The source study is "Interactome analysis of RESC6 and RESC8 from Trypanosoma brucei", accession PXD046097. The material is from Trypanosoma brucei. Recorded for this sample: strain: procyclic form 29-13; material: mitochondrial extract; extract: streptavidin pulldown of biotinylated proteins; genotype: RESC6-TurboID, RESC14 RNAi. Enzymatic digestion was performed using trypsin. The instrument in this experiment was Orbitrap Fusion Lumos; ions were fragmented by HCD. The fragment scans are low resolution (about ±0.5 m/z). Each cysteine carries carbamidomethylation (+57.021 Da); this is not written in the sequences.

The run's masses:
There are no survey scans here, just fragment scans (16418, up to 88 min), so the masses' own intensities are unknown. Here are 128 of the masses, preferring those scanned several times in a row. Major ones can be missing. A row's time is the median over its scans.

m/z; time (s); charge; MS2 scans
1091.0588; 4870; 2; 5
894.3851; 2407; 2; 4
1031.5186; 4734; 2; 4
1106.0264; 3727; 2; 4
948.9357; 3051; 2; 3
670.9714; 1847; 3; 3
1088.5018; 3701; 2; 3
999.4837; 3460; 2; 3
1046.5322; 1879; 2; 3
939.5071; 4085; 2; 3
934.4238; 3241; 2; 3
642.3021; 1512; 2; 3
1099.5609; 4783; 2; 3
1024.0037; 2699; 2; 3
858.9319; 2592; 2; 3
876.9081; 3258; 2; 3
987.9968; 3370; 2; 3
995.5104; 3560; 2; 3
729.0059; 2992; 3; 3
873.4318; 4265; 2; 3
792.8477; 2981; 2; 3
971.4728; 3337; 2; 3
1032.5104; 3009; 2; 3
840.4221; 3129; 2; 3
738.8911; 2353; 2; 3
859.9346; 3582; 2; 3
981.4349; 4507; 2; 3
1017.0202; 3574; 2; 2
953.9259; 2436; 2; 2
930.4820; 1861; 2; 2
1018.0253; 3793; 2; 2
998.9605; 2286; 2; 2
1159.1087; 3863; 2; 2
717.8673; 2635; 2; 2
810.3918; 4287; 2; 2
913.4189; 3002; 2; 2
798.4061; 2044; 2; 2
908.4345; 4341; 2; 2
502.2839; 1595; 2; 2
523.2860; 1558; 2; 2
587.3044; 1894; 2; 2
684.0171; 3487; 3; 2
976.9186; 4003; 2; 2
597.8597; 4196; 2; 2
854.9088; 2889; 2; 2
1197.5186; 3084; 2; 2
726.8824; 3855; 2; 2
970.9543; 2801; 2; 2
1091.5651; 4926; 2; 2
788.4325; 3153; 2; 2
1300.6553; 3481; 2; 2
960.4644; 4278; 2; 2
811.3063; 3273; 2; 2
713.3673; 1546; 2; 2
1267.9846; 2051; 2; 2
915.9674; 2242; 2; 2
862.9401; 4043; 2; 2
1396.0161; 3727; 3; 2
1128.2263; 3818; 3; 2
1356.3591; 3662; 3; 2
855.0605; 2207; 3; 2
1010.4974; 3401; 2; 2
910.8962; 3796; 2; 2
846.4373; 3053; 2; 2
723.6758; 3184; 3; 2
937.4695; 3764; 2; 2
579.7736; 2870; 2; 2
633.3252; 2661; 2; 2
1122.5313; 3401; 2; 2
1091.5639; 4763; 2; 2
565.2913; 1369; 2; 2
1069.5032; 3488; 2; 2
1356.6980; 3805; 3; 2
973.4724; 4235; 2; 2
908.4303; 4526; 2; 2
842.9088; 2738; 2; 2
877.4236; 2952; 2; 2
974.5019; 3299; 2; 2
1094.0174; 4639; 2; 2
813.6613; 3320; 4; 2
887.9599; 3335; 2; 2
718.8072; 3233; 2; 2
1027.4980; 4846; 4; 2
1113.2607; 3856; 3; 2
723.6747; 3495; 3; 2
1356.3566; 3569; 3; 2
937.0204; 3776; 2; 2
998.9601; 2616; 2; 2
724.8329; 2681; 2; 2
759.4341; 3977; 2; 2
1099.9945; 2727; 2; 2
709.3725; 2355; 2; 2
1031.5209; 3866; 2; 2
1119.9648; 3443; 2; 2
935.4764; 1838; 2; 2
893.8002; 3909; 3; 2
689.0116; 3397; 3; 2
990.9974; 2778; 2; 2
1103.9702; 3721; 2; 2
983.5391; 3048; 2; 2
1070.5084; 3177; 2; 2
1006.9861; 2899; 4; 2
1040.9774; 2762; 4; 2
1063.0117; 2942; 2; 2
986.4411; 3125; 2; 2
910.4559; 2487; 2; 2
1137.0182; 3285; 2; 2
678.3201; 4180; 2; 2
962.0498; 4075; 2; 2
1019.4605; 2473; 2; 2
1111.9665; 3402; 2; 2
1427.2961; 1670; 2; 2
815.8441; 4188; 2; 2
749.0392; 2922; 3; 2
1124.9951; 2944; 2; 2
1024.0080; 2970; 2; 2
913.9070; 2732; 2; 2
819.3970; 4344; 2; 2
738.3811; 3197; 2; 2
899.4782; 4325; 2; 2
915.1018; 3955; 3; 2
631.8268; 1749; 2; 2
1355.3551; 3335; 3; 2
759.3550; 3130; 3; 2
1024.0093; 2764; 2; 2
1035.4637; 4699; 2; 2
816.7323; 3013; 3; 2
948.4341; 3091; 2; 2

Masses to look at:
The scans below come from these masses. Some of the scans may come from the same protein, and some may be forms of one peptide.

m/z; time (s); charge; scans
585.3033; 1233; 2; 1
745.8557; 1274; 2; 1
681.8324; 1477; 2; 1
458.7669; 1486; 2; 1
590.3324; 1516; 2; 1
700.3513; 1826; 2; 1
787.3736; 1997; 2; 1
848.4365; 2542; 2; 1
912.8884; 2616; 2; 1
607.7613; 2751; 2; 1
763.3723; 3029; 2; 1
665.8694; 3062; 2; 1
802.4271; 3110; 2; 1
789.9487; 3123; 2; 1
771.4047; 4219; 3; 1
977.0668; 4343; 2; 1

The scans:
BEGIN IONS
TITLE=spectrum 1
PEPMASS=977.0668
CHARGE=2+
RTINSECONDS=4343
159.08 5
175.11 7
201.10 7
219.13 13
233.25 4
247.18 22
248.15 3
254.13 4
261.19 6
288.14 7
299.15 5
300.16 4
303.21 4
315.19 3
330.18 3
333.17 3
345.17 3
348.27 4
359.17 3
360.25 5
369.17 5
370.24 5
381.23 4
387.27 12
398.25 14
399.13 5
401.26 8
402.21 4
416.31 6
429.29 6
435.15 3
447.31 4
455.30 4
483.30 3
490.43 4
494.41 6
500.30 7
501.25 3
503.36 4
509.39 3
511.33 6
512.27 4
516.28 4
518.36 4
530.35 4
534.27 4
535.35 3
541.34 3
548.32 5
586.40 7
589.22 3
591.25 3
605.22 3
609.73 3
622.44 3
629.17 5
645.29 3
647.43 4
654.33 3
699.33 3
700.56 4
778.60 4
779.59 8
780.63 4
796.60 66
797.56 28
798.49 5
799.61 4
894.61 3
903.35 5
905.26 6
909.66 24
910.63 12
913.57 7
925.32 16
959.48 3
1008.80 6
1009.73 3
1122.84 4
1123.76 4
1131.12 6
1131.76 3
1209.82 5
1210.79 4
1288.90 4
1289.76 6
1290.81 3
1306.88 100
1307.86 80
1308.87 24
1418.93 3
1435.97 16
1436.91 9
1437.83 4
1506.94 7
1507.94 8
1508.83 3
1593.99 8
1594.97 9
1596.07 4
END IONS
Peak labels: 175.11 [y1]; 303.21 [y2]; 416.31 [y3]; 586.40 [y5]; 796.60 [y7]; 909.66 [y8]; 1008.80 [y9]; 1122.84 [y10]; 1209.82 [y11]; 1306.88 [y12]; 1435.97 [y13]; 1506.94 [y14]; 1593.99 [y15]; 247.18 [b2]; 360.25 [b3]; 447.31 [b4]; 518.36 [b5]; 647.43 [b6]; 398.25 [y3-H2O]; 778.60 [y7-H2O]; 779.59 [y7-NH3]; 1288.90 [y12-H2O]; 1418.93 [y13-NH3]; 429.29 [b4-H2O]; 500.30 [b5-H2O]; 219.13 [a2]; 490.43 [a5]; 399.13 [y3-H2O M+1]; 501.25 [b5-H2O M+1]; 780.63 [y7-NH3 M+1]; 910.63 [y8 M+1]; 1009.73 [y9 M+1]; 1210.79 [y11 M+1]; 1307.86 [y12 M+1]; 1436.91 [y13 M+1]; 1594.97 [y15 M+1]
Interpretation: VFLSAEPSNVIPIGILQR [99%]
Source protein: Dynein heavy chain, putative (Tb11.02.0760, Q386I6)

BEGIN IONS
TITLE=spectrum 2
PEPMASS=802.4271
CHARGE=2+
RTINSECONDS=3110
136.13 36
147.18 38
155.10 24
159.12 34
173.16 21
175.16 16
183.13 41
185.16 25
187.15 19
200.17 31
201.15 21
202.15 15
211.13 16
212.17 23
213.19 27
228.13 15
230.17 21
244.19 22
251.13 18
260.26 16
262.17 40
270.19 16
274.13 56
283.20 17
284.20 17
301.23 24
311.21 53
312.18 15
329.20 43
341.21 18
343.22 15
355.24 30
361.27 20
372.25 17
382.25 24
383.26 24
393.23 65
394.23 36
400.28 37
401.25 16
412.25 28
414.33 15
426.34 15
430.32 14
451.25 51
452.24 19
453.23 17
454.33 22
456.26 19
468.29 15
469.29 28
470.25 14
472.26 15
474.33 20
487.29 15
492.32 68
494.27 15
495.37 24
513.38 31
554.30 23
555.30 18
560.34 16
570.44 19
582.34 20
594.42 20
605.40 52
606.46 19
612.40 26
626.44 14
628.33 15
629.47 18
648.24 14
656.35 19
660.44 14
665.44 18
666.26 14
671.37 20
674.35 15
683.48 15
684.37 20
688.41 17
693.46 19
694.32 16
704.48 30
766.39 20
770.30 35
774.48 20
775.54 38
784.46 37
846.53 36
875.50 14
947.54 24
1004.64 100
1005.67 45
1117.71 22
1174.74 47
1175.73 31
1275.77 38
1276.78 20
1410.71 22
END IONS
Peak labels: 147.18 [y1]; 262.17 [y2]; 393.23 [y3]; 492.32 [y4]; 605.40 [y5]; 704.48 [y6]; 775.54 [y7]; 846.53 [y8]; 947.54 [y9]; 1004.64 [y10]; 1117.71 [y11]; 1174.74 [y12]; 1275.77 [y13]; 201.15 [b2]; 329.20 [b3]; 430.32 [b4]; 487.29 [b5]; 244.19 [y2-H2O]; 183.13 [b2-H2O]; 311.21 [b3-H2O]; 412.25 [b4-H2O]; 469.29 [b5-H2O]; 582.34 [b6-H2O]; 173.16 [a2]; 301.23 [a3]; 474.33 [y4-H2O or y9++]; 629.47 [a7 or y13-H2O++]; 606.46 [y5 M+1]; 1005.67 [y10 M+1]; 1175.73 [y12 M+1]; 1276.78 [y13 M+1]
Interpretation: EAQTGLGTAAVIVMDK [99%]
Source protein: NADH dehydrogenase [ubiquinone] flavoprotein 1, mitochondrial (Tb05.29K2.470, Q57VW8)

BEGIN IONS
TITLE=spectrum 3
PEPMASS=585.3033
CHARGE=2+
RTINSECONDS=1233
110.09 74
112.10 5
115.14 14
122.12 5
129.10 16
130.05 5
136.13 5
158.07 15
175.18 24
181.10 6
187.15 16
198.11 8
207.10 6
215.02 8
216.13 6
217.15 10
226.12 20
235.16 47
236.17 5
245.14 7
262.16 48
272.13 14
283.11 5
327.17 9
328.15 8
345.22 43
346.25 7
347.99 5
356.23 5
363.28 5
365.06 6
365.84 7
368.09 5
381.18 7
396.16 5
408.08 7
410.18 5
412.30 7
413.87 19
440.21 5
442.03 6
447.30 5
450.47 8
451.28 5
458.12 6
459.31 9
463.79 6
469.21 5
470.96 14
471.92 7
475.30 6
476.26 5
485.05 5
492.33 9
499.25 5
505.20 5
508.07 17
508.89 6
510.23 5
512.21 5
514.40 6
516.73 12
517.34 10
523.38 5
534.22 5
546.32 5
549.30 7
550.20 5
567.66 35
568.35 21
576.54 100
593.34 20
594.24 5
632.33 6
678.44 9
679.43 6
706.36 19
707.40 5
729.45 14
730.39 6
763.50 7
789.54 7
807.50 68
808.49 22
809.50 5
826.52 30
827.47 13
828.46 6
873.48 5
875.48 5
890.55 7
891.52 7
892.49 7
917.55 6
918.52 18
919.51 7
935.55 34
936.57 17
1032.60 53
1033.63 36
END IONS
Peak labels: 175.18 [y1]; 262.16 [y2]; 492.33 [y4]; 593.34 [y5]; 706.36 [y6]; 807.50 [y7]; 935.55 [y8]; 1032.60 [y9]; 516.73 [y9++]; 235.16 [b2]; 363.28 [b3]; 678.44 [b6]; 158.07 [y1-NH3]; 245.14 [y2-NH3]; 475.30 [y4-NH3]; 789.54 [y7-H2O]; 917.55 [y8-H2O]; 918.52 [y8-NH3]; 459.31 [y8-H2O++]; 217.15 [b2-H2O]; 345.22 [b3-H2O]; 447.30 [b4-NH3]; 890.55 [b8-H2O]; 207.10 [a2]; 576.54 [parent-H2O++]; 594.24 [y5 M+1]; 707.40 [y6 M+1]; 808.49 [y7 M+1]; 919.51 [y8-NH3 M+1]; 936.57 [y8 M+1]; 1033.63 [y9 M+1]
Interpretation: HPQTLTTESR [99%]
Source protein: Uncharacterized protein (Tb10.70.3940, Q38BP8)

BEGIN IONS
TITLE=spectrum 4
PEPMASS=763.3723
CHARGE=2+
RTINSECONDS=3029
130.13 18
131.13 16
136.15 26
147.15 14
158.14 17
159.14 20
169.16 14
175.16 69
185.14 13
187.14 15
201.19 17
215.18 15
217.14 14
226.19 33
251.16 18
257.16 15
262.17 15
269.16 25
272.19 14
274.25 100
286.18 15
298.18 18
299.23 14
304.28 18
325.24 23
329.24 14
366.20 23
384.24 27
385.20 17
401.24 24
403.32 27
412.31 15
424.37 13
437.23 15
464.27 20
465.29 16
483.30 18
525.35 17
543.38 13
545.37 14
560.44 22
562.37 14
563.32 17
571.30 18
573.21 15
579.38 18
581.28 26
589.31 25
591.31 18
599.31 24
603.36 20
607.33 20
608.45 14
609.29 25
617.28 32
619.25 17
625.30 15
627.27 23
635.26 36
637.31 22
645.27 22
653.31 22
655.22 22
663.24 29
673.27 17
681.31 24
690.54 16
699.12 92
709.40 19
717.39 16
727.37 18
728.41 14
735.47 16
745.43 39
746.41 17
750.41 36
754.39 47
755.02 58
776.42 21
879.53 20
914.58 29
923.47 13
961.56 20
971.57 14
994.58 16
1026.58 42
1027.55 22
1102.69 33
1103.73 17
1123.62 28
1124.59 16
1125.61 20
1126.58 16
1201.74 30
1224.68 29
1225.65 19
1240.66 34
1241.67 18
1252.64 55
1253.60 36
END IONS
Peak labels: 175.16 [y1]; 274.25 [y2]; 403.32 [y3]; 603.36 [y5]; 750.41 [y6]; 879.53 [y7]; 1026.58 [y8]; 1125.61 [y9]; 563.32 [y9++]; 1240.66 [y10]; 699.12 [y11++]; 286.18 [b2]; 401.24 [b3]; 776.42 [b6]; 923.47 [b7]; 994.58 [b8]; 1123.62 [b9]; 1252.64 [b10]; 158.14 [y1-NH3]; 269.16 [b2-NH3]; 384.24 [b3-NH3]; 483.30 [b4-NH3]; 754.39 [parent-H2O++]; 1027.55 [y8 M+1]; 1124.59 [b9 M+1]; 1126.58 [y9 M+1]; 1241.67 [y10 M+1]; 1253.60 [b10 M+1]
Interpretation: ERDVFEFAEEVR [99%]
Source protein: SET domain-containing protein (Tb03.27F10.740, Q57WV8)

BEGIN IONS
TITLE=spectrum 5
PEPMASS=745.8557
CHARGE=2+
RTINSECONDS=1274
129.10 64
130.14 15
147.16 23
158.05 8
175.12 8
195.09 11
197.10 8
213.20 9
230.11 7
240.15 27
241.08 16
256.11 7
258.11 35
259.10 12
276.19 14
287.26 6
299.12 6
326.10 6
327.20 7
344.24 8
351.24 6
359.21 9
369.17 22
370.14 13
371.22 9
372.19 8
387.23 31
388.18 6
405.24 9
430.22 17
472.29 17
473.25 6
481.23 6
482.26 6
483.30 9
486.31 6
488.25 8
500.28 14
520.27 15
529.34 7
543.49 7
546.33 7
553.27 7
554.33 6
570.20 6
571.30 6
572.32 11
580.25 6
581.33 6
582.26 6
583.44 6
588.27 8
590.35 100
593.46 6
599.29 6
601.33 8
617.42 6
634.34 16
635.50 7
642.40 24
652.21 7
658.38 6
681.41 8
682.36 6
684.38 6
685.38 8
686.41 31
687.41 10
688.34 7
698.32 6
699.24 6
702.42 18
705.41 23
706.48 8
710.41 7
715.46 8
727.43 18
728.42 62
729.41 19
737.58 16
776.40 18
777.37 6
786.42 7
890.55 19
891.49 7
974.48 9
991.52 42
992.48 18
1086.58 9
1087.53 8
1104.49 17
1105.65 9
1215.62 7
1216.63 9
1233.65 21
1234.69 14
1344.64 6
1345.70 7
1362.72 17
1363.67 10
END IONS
Peak labels: 147.16 [y1]; 276.19 [y2]; 405.24 [y3]; 520.27 [y4]; 634.34 [y5]; 705.41 [y6]; 776.40 [y7]; 890.55 [y8]; 991.52 [y9]; 1104.49 [y10]; 1233.65 [y11]; 1362.72 [y12]; 258.11 [b2]; 387.23 [b3]; 500.28 [b4]; 601.33 [b5]; 715.46 [b6]; 786.42 [b7]; 1086.58 [b10]; 129.10 [y1-H2O]; 974.48 [y9-NH3]; 1216.63 [y11-NH3]; 1345.70 [y12-NH3]; 240.15 [b2-H2O]; 369.17 [b3-H2O]; 482.26 [b4-H2O]; 483.30 [b4-NH3]; 583.44 [b5-H2O]; 698.32 [b6-NH3]; 359.21 [a3]; 472.29 [a4]; 635.50 [y5 M+1]; 706.48 [y6 M+1]; 777.37 [y7 M+1]; 891.49 [y8 M+1]; 992.48 [y9 M+1]; 1105.65 [y10 M+1]; 1234.69 [y11 M+1]; 1363.67 [y12 M+1]
Interpretation: KEEITNAANDEEK [99%]
Source protein: Uncharacterized protein (Tb10.70.3940, Q38BP8)

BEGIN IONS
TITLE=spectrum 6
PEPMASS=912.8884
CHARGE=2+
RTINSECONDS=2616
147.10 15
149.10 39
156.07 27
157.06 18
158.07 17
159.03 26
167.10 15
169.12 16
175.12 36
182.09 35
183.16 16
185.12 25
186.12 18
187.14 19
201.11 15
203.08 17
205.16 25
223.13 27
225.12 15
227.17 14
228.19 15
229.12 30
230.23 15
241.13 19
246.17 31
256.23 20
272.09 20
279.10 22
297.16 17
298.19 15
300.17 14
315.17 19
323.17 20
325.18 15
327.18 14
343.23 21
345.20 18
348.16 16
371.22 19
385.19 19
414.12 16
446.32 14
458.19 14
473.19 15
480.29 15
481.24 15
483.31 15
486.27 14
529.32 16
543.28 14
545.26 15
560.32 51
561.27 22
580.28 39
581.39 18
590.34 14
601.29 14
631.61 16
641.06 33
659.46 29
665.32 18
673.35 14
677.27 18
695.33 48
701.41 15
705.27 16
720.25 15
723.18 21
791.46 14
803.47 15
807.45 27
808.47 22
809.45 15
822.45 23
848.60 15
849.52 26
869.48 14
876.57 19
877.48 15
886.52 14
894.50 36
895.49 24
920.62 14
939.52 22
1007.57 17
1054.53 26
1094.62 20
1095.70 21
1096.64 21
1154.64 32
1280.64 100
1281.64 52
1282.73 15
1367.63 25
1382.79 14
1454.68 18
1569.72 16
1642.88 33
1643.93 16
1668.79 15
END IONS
Peak labels: 147.10 [y1]; 580.28 [y5]; 695.33 [y6]; 939.52 [y8]; 1054.53 [y9]; 1280.64 [y11]; 641.06 [y11++]; 1367.63 [y12]; 1454.68 [y13]; 1569.72 [y14]; 256.23 [b3]; 371.22 [b4]; 458.19 [b5]; 545.26 [b6]; 886.52 [b9]; 345.20 [y3-H2O]; 677.27 [y6-H2O]; 228.19 [a3]; 343.23 [a4]; 581.39 [y5 M+1]; 1281.64 [y11 M+1]
Interpretation: AAIDSSPEDMIDCGSEK [99%]
Source protein: Dynein heavy chain, putative (Tb11.02.0760, Q386I6)

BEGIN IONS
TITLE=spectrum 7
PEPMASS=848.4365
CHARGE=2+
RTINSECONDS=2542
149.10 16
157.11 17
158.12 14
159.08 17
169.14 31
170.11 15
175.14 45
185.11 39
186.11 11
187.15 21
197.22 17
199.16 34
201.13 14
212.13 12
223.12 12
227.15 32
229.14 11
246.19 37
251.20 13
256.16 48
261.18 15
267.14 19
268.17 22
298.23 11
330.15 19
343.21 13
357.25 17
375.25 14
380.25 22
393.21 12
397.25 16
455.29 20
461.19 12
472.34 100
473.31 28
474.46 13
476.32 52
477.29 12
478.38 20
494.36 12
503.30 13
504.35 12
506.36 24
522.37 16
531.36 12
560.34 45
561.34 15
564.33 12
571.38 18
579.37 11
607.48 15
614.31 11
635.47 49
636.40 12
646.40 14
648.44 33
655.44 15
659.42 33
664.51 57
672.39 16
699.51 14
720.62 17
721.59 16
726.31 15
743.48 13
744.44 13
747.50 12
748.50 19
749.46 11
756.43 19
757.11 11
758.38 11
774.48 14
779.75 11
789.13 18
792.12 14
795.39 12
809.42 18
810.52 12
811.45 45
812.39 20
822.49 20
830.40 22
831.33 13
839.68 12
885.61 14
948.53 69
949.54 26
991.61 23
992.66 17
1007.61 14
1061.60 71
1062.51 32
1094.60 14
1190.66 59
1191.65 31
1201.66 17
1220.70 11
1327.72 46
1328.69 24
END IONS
Peak labels: 175.14 [y1]; 476.32 [y4]; 648.44 [y6]; 811.45 [y7]; 948.53 [y8]; 1061.60 [y9]; 531.36 [y9++]; 1190.66 [y10]; 1327.72 [y11]; 664.51 [y11++]; 756.43 [y13++]; 792.12 [y14++]; 185.11 [b2]; 256.16 [b3]; 506.36 [b5]; 635.47 [b6]; 748.50 [b7]; 885.61 [b8]; 1220.70 [b11]; 478.38 [a5]; 607.48 [a6]; 157.11 [a2 or y1-H2O]; 839.68 [parent-H2O++]; 477.29 [y4 M+1]; 636.40 [b6 M+1]; 749.46 [b7 M+1]; 812.39 [y7 M+1]; 949.54 [y8 M+1]; 1062.51 [y9 M+1]; 1191.65 [y10 M+1]; 1328.69 [y11 M+1]
Interpretation: LAALHELHYGDAVMR [99%]
Source protein: Uncharacterized protein (Tb10.70.3940, Q38BP8)

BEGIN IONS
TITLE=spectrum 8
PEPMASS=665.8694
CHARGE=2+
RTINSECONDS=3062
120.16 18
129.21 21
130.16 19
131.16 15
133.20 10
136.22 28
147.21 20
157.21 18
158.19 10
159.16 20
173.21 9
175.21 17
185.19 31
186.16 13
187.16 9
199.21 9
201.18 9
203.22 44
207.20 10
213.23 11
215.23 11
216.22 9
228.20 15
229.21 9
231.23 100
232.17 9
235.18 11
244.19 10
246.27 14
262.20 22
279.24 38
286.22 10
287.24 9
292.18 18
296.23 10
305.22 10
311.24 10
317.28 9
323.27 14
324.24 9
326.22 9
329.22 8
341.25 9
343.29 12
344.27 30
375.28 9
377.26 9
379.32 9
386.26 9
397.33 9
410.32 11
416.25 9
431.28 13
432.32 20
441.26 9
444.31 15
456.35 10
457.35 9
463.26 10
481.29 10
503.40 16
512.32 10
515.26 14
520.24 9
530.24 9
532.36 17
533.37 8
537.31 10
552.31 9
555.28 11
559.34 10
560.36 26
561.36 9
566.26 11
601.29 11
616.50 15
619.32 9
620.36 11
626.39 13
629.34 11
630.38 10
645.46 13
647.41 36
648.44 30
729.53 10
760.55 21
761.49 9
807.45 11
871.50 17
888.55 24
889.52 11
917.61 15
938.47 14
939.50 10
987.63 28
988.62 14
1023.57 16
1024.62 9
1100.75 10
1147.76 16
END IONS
Peak labels: 147.21 [y1]; 246.27 [y2]; 317.28 [y3]; 431.28 [y4]; 532.36 [y5]; 645.46 [y6]; 760.55 [y7]; 888.55 [y8]; 987.63 [y9]; 1100.75 [y10]; 231.23 [b2]; 344.27 [b3]; 129.21 [y1-H2O]; 871.50 [y8-NH3]; 213.23 [b2-H2O]; 326.22 [b3-H2O]; 203.22 [a2]; 761.49 [y7 M+1]; 889.52 [y8 M+1]; 988.62 [y9 M+1]
Interpretation: TEIVQDITNAVK [99%]
Source protein: Uncharacterized protein (Tb11.01.1170, Q383Y9)

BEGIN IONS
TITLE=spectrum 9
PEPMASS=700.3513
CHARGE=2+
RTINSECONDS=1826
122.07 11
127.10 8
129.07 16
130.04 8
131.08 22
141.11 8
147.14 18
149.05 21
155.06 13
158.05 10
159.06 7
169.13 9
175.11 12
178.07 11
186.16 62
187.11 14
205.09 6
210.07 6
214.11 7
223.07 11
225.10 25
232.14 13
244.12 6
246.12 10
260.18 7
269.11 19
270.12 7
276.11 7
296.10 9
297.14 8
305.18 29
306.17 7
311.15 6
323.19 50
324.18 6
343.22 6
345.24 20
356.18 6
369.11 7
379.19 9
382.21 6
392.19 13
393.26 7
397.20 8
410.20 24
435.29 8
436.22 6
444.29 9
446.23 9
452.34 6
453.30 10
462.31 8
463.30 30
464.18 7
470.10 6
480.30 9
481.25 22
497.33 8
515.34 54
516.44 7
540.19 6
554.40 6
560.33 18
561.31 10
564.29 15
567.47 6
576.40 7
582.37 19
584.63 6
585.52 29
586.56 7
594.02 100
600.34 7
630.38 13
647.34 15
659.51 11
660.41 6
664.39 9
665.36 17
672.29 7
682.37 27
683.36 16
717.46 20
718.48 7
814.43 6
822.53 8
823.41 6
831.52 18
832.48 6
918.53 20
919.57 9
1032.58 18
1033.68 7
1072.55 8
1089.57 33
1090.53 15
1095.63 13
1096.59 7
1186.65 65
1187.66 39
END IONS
Peak labels: 175.11 [y1]; 232.14 [y2]; 345.24 [y3]; 444.29 [y4]; 515.34 [y5]; 630.38 [y6]; 717.46 [y7]; 831.52 [y8]; 918.53 [y9]; 1032.58 [y10]; 1089.57 [y11]; 1186.65 [y12]; 594.02 [y12++]; 311.15 [b3]; 497.33 [y5-H2O]; 814.43 [y8-NH3]; 1072.55 [y11-NH3]; 665.36 [b7-H2O]; 186.16 [a2]; 516.44 [y5 M+1]; 718.48 [y7 M+1]; 832.48 [y8 M+1]; 919.57 [y9 M+1]; 1033.68 [y10 M+1]; 1090.53 [y11 M+1]; 1187.66 [y12 M+1]
Interpretation: NVPGNSNSDAVLGR [99%]
Source protein: Uncharacterized protein (Tb10.70.3940, Q38BP8)

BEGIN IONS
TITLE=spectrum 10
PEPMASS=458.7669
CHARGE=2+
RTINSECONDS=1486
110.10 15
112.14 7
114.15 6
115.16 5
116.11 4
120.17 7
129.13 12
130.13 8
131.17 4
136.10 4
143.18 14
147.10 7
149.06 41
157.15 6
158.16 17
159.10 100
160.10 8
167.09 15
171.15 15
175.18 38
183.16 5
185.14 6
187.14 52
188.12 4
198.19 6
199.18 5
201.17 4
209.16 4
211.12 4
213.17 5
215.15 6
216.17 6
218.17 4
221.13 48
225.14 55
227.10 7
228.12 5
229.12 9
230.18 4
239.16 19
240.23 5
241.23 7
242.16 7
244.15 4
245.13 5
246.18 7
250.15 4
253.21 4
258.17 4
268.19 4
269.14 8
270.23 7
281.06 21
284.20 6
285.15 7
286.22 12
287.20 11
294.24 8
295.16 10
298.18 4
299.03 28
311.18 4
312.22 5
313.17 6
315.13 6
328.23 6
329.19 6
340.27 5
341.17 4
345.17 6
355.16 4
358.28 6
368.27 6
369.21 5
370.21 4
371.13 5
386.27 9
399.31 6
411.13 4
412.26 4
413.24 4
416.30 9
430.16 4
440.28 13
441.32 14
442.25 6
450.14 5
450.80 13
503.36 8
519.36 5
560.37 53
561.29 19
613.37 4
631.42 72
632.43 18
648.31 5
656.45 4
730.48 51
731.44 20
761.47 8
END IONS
Peak labels: 175.18 [y1]; 246.18 [y2]; 416.30 [y4]; 503.36 [y5]; 560.37 [y6]; 631.42 [y7]; 730.48 [y8]; 187.14 [b2]; 286.22 [b3]; 157.15 [y1-H2O]; 158.16 [y1-NH3]; 229.12 [y2-NH3]; 328.23 [y3-NH3]; 399.31 [y4-NH3]; 613.37 [y7-H2O]; 268.19 [b3-H2O]; 159.10 [a2]; 386.27 [a5]; 561.29 [y6 M+1]; 632.43 [y7 M+1]; 731.44 [y8 M+1]
Interpretation: SVVAGSAVAR [99%]
Source protein: Uncharacterized protein (Tb10.70.3940, Q38BP8)

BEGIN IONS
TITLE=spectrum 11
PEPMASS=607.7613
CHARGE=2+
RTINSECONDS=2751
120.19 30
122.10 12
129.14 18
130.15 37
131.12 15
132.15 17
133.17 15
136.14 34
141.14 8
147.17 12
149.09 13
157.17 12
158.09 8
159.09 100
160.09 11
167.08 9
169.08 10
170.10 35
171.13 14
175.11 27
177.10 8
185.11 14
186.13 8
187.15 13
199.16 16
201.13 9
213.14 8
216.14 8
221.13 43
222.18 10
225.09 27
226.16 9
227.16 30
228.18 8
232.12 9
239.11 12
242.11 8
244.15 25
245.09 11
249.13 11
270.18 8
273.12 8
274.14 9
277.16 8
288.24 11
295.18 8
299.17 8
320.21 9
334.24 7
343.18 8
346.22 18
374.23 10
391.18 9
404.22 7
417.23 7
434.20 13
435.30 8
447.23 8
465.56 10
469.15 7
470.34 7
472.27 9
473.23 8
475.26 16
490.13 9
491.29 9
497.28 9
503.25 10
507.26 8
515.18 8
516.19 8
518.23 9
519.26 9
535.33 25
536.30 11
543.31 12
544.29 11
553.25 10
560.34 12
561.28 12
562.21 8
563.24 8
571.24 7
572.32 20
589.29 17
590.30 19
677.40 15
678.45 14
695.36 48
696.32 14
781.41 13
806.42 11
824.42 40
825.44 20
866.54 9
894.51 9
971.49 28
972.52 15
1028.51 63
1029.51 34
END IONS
Peak labels: 175.11 [y1]; 274.14 [y2]; 434.20 [y3]; 535.33 [y4]; 695.36 [y5]; 824.42 [y6]; 971.49 [y7]; 1028.51 [y8]; 244.15 [b2]; 391.18 [b3]; 781.41 [b6]; 157.17 [y1-H2O]; 417.23 [y3-NH3]; 806.42 [y6-H2O]; 216.14 [a2]; 120.19 [imm F]; 536.30 [y4 M+1]; 696.32 [y5 M+1]; 825.44 [y6 M+1]; 972.52 [y7 M+1]; 1029.51 [y8 M+1]
Interpretation: WGFECTCVR [99%]
Source protein: SET domain-containing protein (Tb03.27F10.740, Q57WV8)

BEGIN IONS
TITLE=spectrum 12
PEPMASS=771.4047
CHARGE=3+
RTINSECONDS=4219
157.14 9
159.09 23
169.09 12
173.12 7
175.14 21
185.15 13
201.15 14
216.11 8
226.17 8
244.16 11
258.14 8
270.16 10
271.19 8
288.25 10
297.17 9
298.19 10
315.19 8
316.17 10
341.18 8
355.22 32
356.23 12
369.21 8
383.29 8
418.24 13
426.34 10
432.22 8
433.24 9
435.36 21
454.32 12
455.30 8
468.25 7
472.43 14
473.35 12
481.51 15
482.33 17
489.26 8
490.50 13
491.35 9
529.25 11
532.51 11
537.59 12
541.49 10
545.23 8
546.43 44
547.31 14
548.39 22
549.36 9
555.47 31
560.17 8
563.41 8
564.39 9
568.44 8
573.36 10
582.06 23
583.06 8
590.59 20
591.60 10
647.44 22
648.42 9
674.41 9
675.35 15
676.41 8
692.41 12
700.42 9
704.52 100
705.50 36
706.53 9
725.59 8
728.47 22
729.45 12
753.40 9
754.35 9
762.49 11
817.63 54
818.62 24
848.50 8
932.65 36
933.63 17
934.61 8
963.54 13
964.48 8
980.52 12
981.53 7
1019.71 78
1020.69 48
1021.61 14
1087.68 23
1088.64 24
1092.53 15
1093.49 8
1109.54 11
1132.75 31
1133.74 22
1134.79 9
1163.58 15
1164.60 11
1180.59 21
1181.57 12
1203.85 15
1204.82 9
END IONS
Peak labels: 175.14 [y1]; 288.25 [y2]; 435.36 [y3]; 548.39 [y4]; 704.52 [y6]; 817.63 [y7]; 932.65 [y8]; 1019.71 [y9]; 1132.75 [y10]; 1203.85 [y11]; 216.11 [b2]; 563.41 [b5]; 692.41 [b6]; 980.52 [b9]; 1109.54 [b10]; 555.47 [b10++]; 1180.59 [b11]; 432.22 [b4-H2O]; 433.24 [b4-NH3]; 545.23 [b5-H2O]; 674.41 [b6-H2O]; 675.35 [b6-NH3]; 848.50 [b8-H2O]; 157.14 [y1-H2O or b3++]; 546.43 [b10-H2O++ or b5-NH3]; 647.44 [y5 or b12++]; 549.36 [y4 M+1]; 676.41 [b6-NH3 M+1]; 705.50 [y6 M+1]; 818.62 [y7 M+1]; 933.63 [y8 M+1]; 981.53 [b9 M+1]; 1020.69 [y9 M+1]; 1133.74 [y10 M+1]; 1181.57 [b11 M+1]; 1204.82 [y11 M+1]
Interpretation: QSPHLESSNEALSDIGVLFLR [99%]
Source protein: Uncharacterized protein (Tb09.211.0080, Q38EF3)

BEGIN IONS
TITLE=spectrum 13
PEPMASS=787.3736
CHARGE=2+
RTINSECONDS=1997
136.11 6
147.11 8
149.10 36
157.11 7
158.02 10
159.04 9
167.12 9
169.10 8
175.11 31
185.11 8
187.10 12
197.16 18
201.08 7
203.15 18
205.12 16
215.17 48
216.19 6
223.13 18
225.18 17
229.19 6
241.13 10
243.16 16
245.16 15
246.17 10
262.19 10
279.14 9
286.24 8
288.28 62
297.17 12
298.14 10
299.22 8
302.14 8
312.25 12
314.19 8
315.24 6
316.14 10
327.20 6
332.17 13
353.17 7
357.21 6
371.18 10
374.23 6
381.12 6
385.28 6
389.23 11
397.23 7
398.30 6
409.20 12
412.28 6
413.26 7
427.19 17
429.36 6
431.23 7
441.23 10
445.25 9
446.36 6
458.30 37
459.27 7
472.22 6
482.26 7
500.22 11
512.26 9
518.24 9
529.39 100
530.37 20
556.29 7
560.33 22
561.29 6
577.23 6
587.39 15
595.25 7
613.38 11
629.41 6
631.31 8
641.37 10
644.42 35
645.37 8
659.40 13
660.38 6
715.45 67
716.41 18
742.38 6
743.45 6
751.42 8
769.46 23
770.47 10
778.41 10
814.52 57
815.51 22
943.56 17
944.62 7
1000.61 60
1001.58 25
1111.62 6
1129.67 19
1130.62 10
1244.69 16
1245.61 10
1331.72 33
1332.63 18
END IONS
Peak labels: 175.11 [y1]; 262.19 [y2]; 458.30 [y4]; 529.39 [y5]; 644.42 [y6]; 715.45 [y7]; 814.52 [y8]; 943.56 [y9]; 472.22 [y9++]; 1000.61 [y10]; 1129.67 [y11]; 1244.69 [y12]; 1331.72 [y13]; 243.16 [b2]; 445.25 [b4]; 631.31 [b6]; 157.11 [y1-H2O]; 245.16 [y2-NH3]; 1111.62 [y11-H2O]; 225.18 [b2-H2O]; 312.25 [b3-H2O]; 427.19 [b4-H2O]; 556.29 [b5-H2O]; 613.38 [b6-H2O]; 742.38 [b7-H2O]; 215.17 [a2]; 302.14 [a3]; 778.41 [parent-H2O++]; 459.27 [y4 M+1]; 530.37 [y5 M+1]; 645.37 [y6 M+1]; 716.41 [y7 M+1]; 815.51 [y8 M+1]; 944.62 [y9 M+1]; 1001.58 [y10 M+1]; 1130.62 [y11 M+1]; 1245.61 [y12 M+1]; 1332.63 [y13 M+1]
Interpretation: ELSDEGEVADAPVSR [99%]
Source protein: Uncharacterized protein (Tb09.211.0080, Q38EF3)

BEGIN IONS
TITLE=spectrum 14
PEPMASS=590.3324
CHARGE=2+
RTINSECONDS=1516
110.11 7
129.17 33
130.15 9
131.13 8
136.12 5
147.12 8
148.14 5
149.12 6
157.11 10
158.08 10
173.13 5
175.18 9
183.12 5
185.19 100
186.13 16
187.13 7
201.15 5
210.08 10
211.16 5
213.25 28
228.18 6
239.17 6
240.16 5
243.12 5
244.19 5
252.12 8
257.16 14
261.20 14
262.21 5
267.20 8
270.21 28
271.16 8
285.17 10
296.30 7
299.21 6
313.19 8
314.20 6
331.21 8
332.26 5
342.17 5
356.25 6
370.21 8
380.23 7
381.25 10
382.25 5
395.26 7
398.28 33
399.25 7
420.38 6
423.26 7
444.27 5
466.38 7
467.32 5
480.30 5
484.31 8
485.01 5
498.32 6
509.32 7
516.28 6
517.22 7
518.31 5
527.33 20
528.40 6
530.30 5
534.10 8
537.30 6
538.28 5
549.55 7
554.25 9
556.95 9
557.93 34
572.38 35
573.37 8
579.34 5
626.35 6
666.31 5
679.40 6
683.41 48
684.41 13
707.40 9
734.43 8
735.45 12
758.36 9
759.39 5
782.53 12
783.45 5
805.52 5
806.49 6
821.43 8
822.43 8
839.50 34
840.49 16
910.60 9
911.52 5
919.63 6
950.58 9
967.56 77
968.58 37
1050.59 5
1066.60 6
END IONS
Peak labels: 147.12 [y1]; 261.20 [y2]; 527.33 [y4]; 626.35 [y5]; 683.41 [y6]; 839.50 [y8]; 910.60 [y9]; 967.56 [y10]; 1066.60 [y11]; 534.10 [y11++]; 213.25 [b2]; 270.21 [b3]; 554.25 [b7]; 919.63 [b10]; 129.17 [y1-H2O]; 244.19 [y2-NH3]; 509.32 [y4-H2O]; 821.43 [y8-H2O]; 950.58 [y10-NH3]; 185.19 [a2]; 313.19 [a4]; 370.21 [a5]; 381.25 [y3-NH3 or b5-NH3]; 398.28 [y3 or b5]; 782.53 [b9 or y7]; 110.11 [imm H]; 528.40 [y4 M+1]; 684.41 [y6 M+1]; 840.49 [y8 M+1]; 911.52 [y9 M+1]; 968.58 [y10 M+1]
Interpretation: LVGAGVGVEHNK [99%]
Source protein: Uncharacterized protein (Tb09.211.0080, Q38EF3)

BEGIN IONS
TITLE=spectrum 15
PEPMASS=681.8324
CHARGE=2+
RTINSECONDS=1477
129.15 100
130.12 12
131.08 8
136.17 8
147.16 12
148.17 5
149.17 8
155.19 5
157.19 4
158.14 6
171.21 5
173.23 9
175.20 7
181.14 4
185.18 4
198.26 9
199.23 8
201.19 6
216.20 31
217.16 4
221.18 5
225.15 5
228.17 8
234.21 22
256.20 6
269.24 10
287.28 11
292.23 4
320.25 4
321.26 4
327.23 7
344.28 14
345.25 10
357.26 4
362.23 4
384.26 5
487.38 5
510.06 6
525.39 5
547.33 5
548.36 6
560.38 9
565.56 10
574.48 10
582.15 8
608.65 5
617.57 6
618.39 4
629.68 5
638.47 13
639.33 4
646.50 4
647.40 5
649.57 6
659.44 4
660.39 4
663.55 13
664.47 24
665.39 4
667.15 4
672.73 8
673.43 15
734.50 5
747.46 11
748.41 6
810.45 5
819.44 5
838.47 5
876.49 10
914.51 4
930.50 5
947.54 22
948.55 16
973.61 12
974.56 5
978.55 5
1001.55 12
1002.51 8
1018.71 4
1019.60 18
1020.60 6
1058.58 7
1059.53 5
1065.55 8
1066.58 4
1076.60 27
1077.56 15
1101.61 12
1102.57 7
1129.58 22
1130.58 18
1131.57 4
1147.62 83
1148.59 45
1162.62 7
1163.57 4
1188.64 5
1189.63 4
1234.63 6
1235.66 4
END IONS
Peak labels: 175.20 [y1]; 548.36 [y6]; 647.40 [y7]; 734.50 [y8]; 978.55 [y10]; 1065.55 [y11]; 1162.62 [y12]; 582.15 [y12++]; 201.19 [b2]; 1188.64 [b13]; 157.19 [y1-H2O]; 158.14 [y1-NH3]; 173.23 [a2]; 357.26 [a4]; 672.73 [parent-H2O++]; 1066.58 [y11 M+1]; 1163.57 [y12 M+1]; 1189.63 [b13 M+1]
Interpretation: TVPSDESVATSGGR [90%]
Source protein: Uncharacterized protein (Tb10.70.3940, Q38BP8)

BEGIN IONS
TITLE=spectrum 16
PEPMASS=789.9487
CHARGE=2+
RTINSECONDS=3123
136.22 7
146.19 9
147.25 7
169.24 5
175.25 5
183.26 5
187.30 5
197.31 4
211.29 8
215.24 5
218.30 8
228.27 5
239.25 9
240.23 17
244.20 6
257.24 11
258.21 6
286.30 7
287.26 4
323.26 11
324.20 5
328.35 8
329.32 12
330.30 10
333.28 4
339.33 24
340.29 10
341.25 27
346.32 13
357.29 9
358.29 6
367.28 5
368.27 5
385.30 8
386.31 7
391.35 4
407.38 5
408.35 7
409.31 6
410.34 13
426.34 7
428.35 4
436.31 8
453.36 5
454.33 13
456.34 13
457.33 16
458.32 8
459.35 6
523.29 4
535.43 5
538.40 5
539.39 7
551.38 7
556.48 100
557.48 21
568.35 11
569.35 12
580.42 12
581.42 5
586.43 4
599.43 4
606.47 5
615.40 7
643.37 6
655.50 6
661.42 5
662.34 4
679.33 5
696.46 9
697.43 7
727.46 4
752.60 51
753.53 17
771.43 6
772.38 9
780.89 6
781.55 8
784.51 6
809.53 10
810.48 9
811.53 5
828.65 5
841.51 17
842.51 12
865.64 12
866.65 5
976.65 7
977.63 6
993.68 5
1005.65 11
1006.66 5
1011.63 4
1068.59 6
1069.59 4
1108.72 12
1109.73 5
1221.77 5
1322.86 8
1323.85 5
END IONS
Peak labels: 147.25 [y1]; 218.30 [y2]; 346.32 [y3]; 459.35 [y4]; 556.48 [y5]; 655.50 [y6]; 752.60 [y7]; 865.64 [y8]; 993.68 [y9]; 1108.72 [y10]; 1221.77 [y11]; 1322.86 [y12]; 257.24 [b2]; 358.29 [b3]; 586.43 [b5]; 328.35 [y3-H2O]; 329.32 [y3-NH3]; 538.40 [y5-H2O]; 539.39 [y5-NH3]; 976.65 [y9-NH3]; 239.25 [b2-H2O]; 240.23 [b2-NH3]; 341.25 [b3-NH3]; 453.36 [b4-H2O]; 454.33 [b4-NH3]; 568.35 [b5-H2O]; 569.35 [b5-NH3]; 696.46 [b6-H2O]; 809.53 [b7-H2O]; 1005.65 [b9-H2O]; 557.48 [y5 M+1]; 753.53 [y7 M+1]; 866.65 [y8 M+1]; 1109.73 [y10 M+1]; 1323.85 [y12 M+1]
Interpretation: QQTLDQLPVPLQAK [99%]
Source protein: Uncharacterized protein (Tb10.70.3940, Q38BP8)

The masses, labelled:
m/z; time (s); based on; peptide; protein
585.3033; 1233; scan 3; HPQTLTTESR; Uncharacterized protein (Q38BP8)
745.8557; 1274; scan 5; KEEITNAANDEEK; Uncharacterized protein (Q38BP8)
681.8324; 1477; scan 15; TVPSDESVATSGGR; Uncharacterized protein (Q38BP8)
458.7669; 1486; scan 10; SVVAGSAVAR; Uncharacterized protein (Q38BP8)
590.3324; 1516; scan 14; LVGAGVGVEHNK; Uncharacterized protein (Q38EF3)
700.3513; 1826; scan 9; NVPGNSNSDAVLGR; Uncharacterized protein (Q38BP8)
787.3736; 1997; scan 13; ELSDEGEVADAPVSR; Uncharacterized protein (Q38EF3)
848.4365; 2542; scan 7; LAALHELHYGDAVMR; Uncharacterized protein (Q38BP8)
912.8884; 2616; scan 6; AAIDSSPEDMIDCGSEK; Dynein heavy chain, putative (Q386I6)
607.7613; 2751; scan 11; WGFECTCVR; Tb03.27F10.740
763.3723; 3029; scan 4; ERDVFEFAEEVR; Tb03.27F10.740
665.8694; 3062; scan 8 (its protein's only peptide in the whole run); TEIVQDITNAVK; Uncharacterized protein (Q383Y9) (rests on one peptide)
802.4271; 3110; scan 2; EAQTGLGTAAVIVMDK; Tb05.29K2.470
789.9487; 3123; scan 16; QQTLDQLPVPLQAK; Uncharacterized protein (Q38BP8)
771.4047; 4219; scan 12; QSPHLESSNEALSDIGVLFLR; Uncharacterized protein (Q38EF3)
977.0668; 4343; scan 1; VFLSAEPSNVIPIGILQR; Dynein heavy chain, putative (Q386I6)

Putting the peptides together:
- Scans 1 and 6: 2 peptides of Dynein heavy chain, putative (Tb11.02.0760, Q386I6). These scans cover residues 207-223 and 4163-4180 of its 4658 residues.
- Scans 3, 5, 7, 9, 10, 15 and 16: 7 peptides of Uncharacterized protein (Tb10.70.3940, Q38BP8). These scans cover residues 34-47, 192-206, 274-286, 326-339, 1193-1202, 1647-1656 and 1716-1729 of its 1802 residues.
- Scans 4 and 11: 2 peptides of SET domain-containing protein (Tb03.27F10.740, Q57WV8). These scans cover residues 160-171 and 287-295 of its 334 residues.
- Scans 12, 13 and 14: 3 peptides of Uncharacterized protein (Tb09.211.0080, Q38EF3). These scans cover residues 185-196, 479-499 and 530-544 of its 900 residues.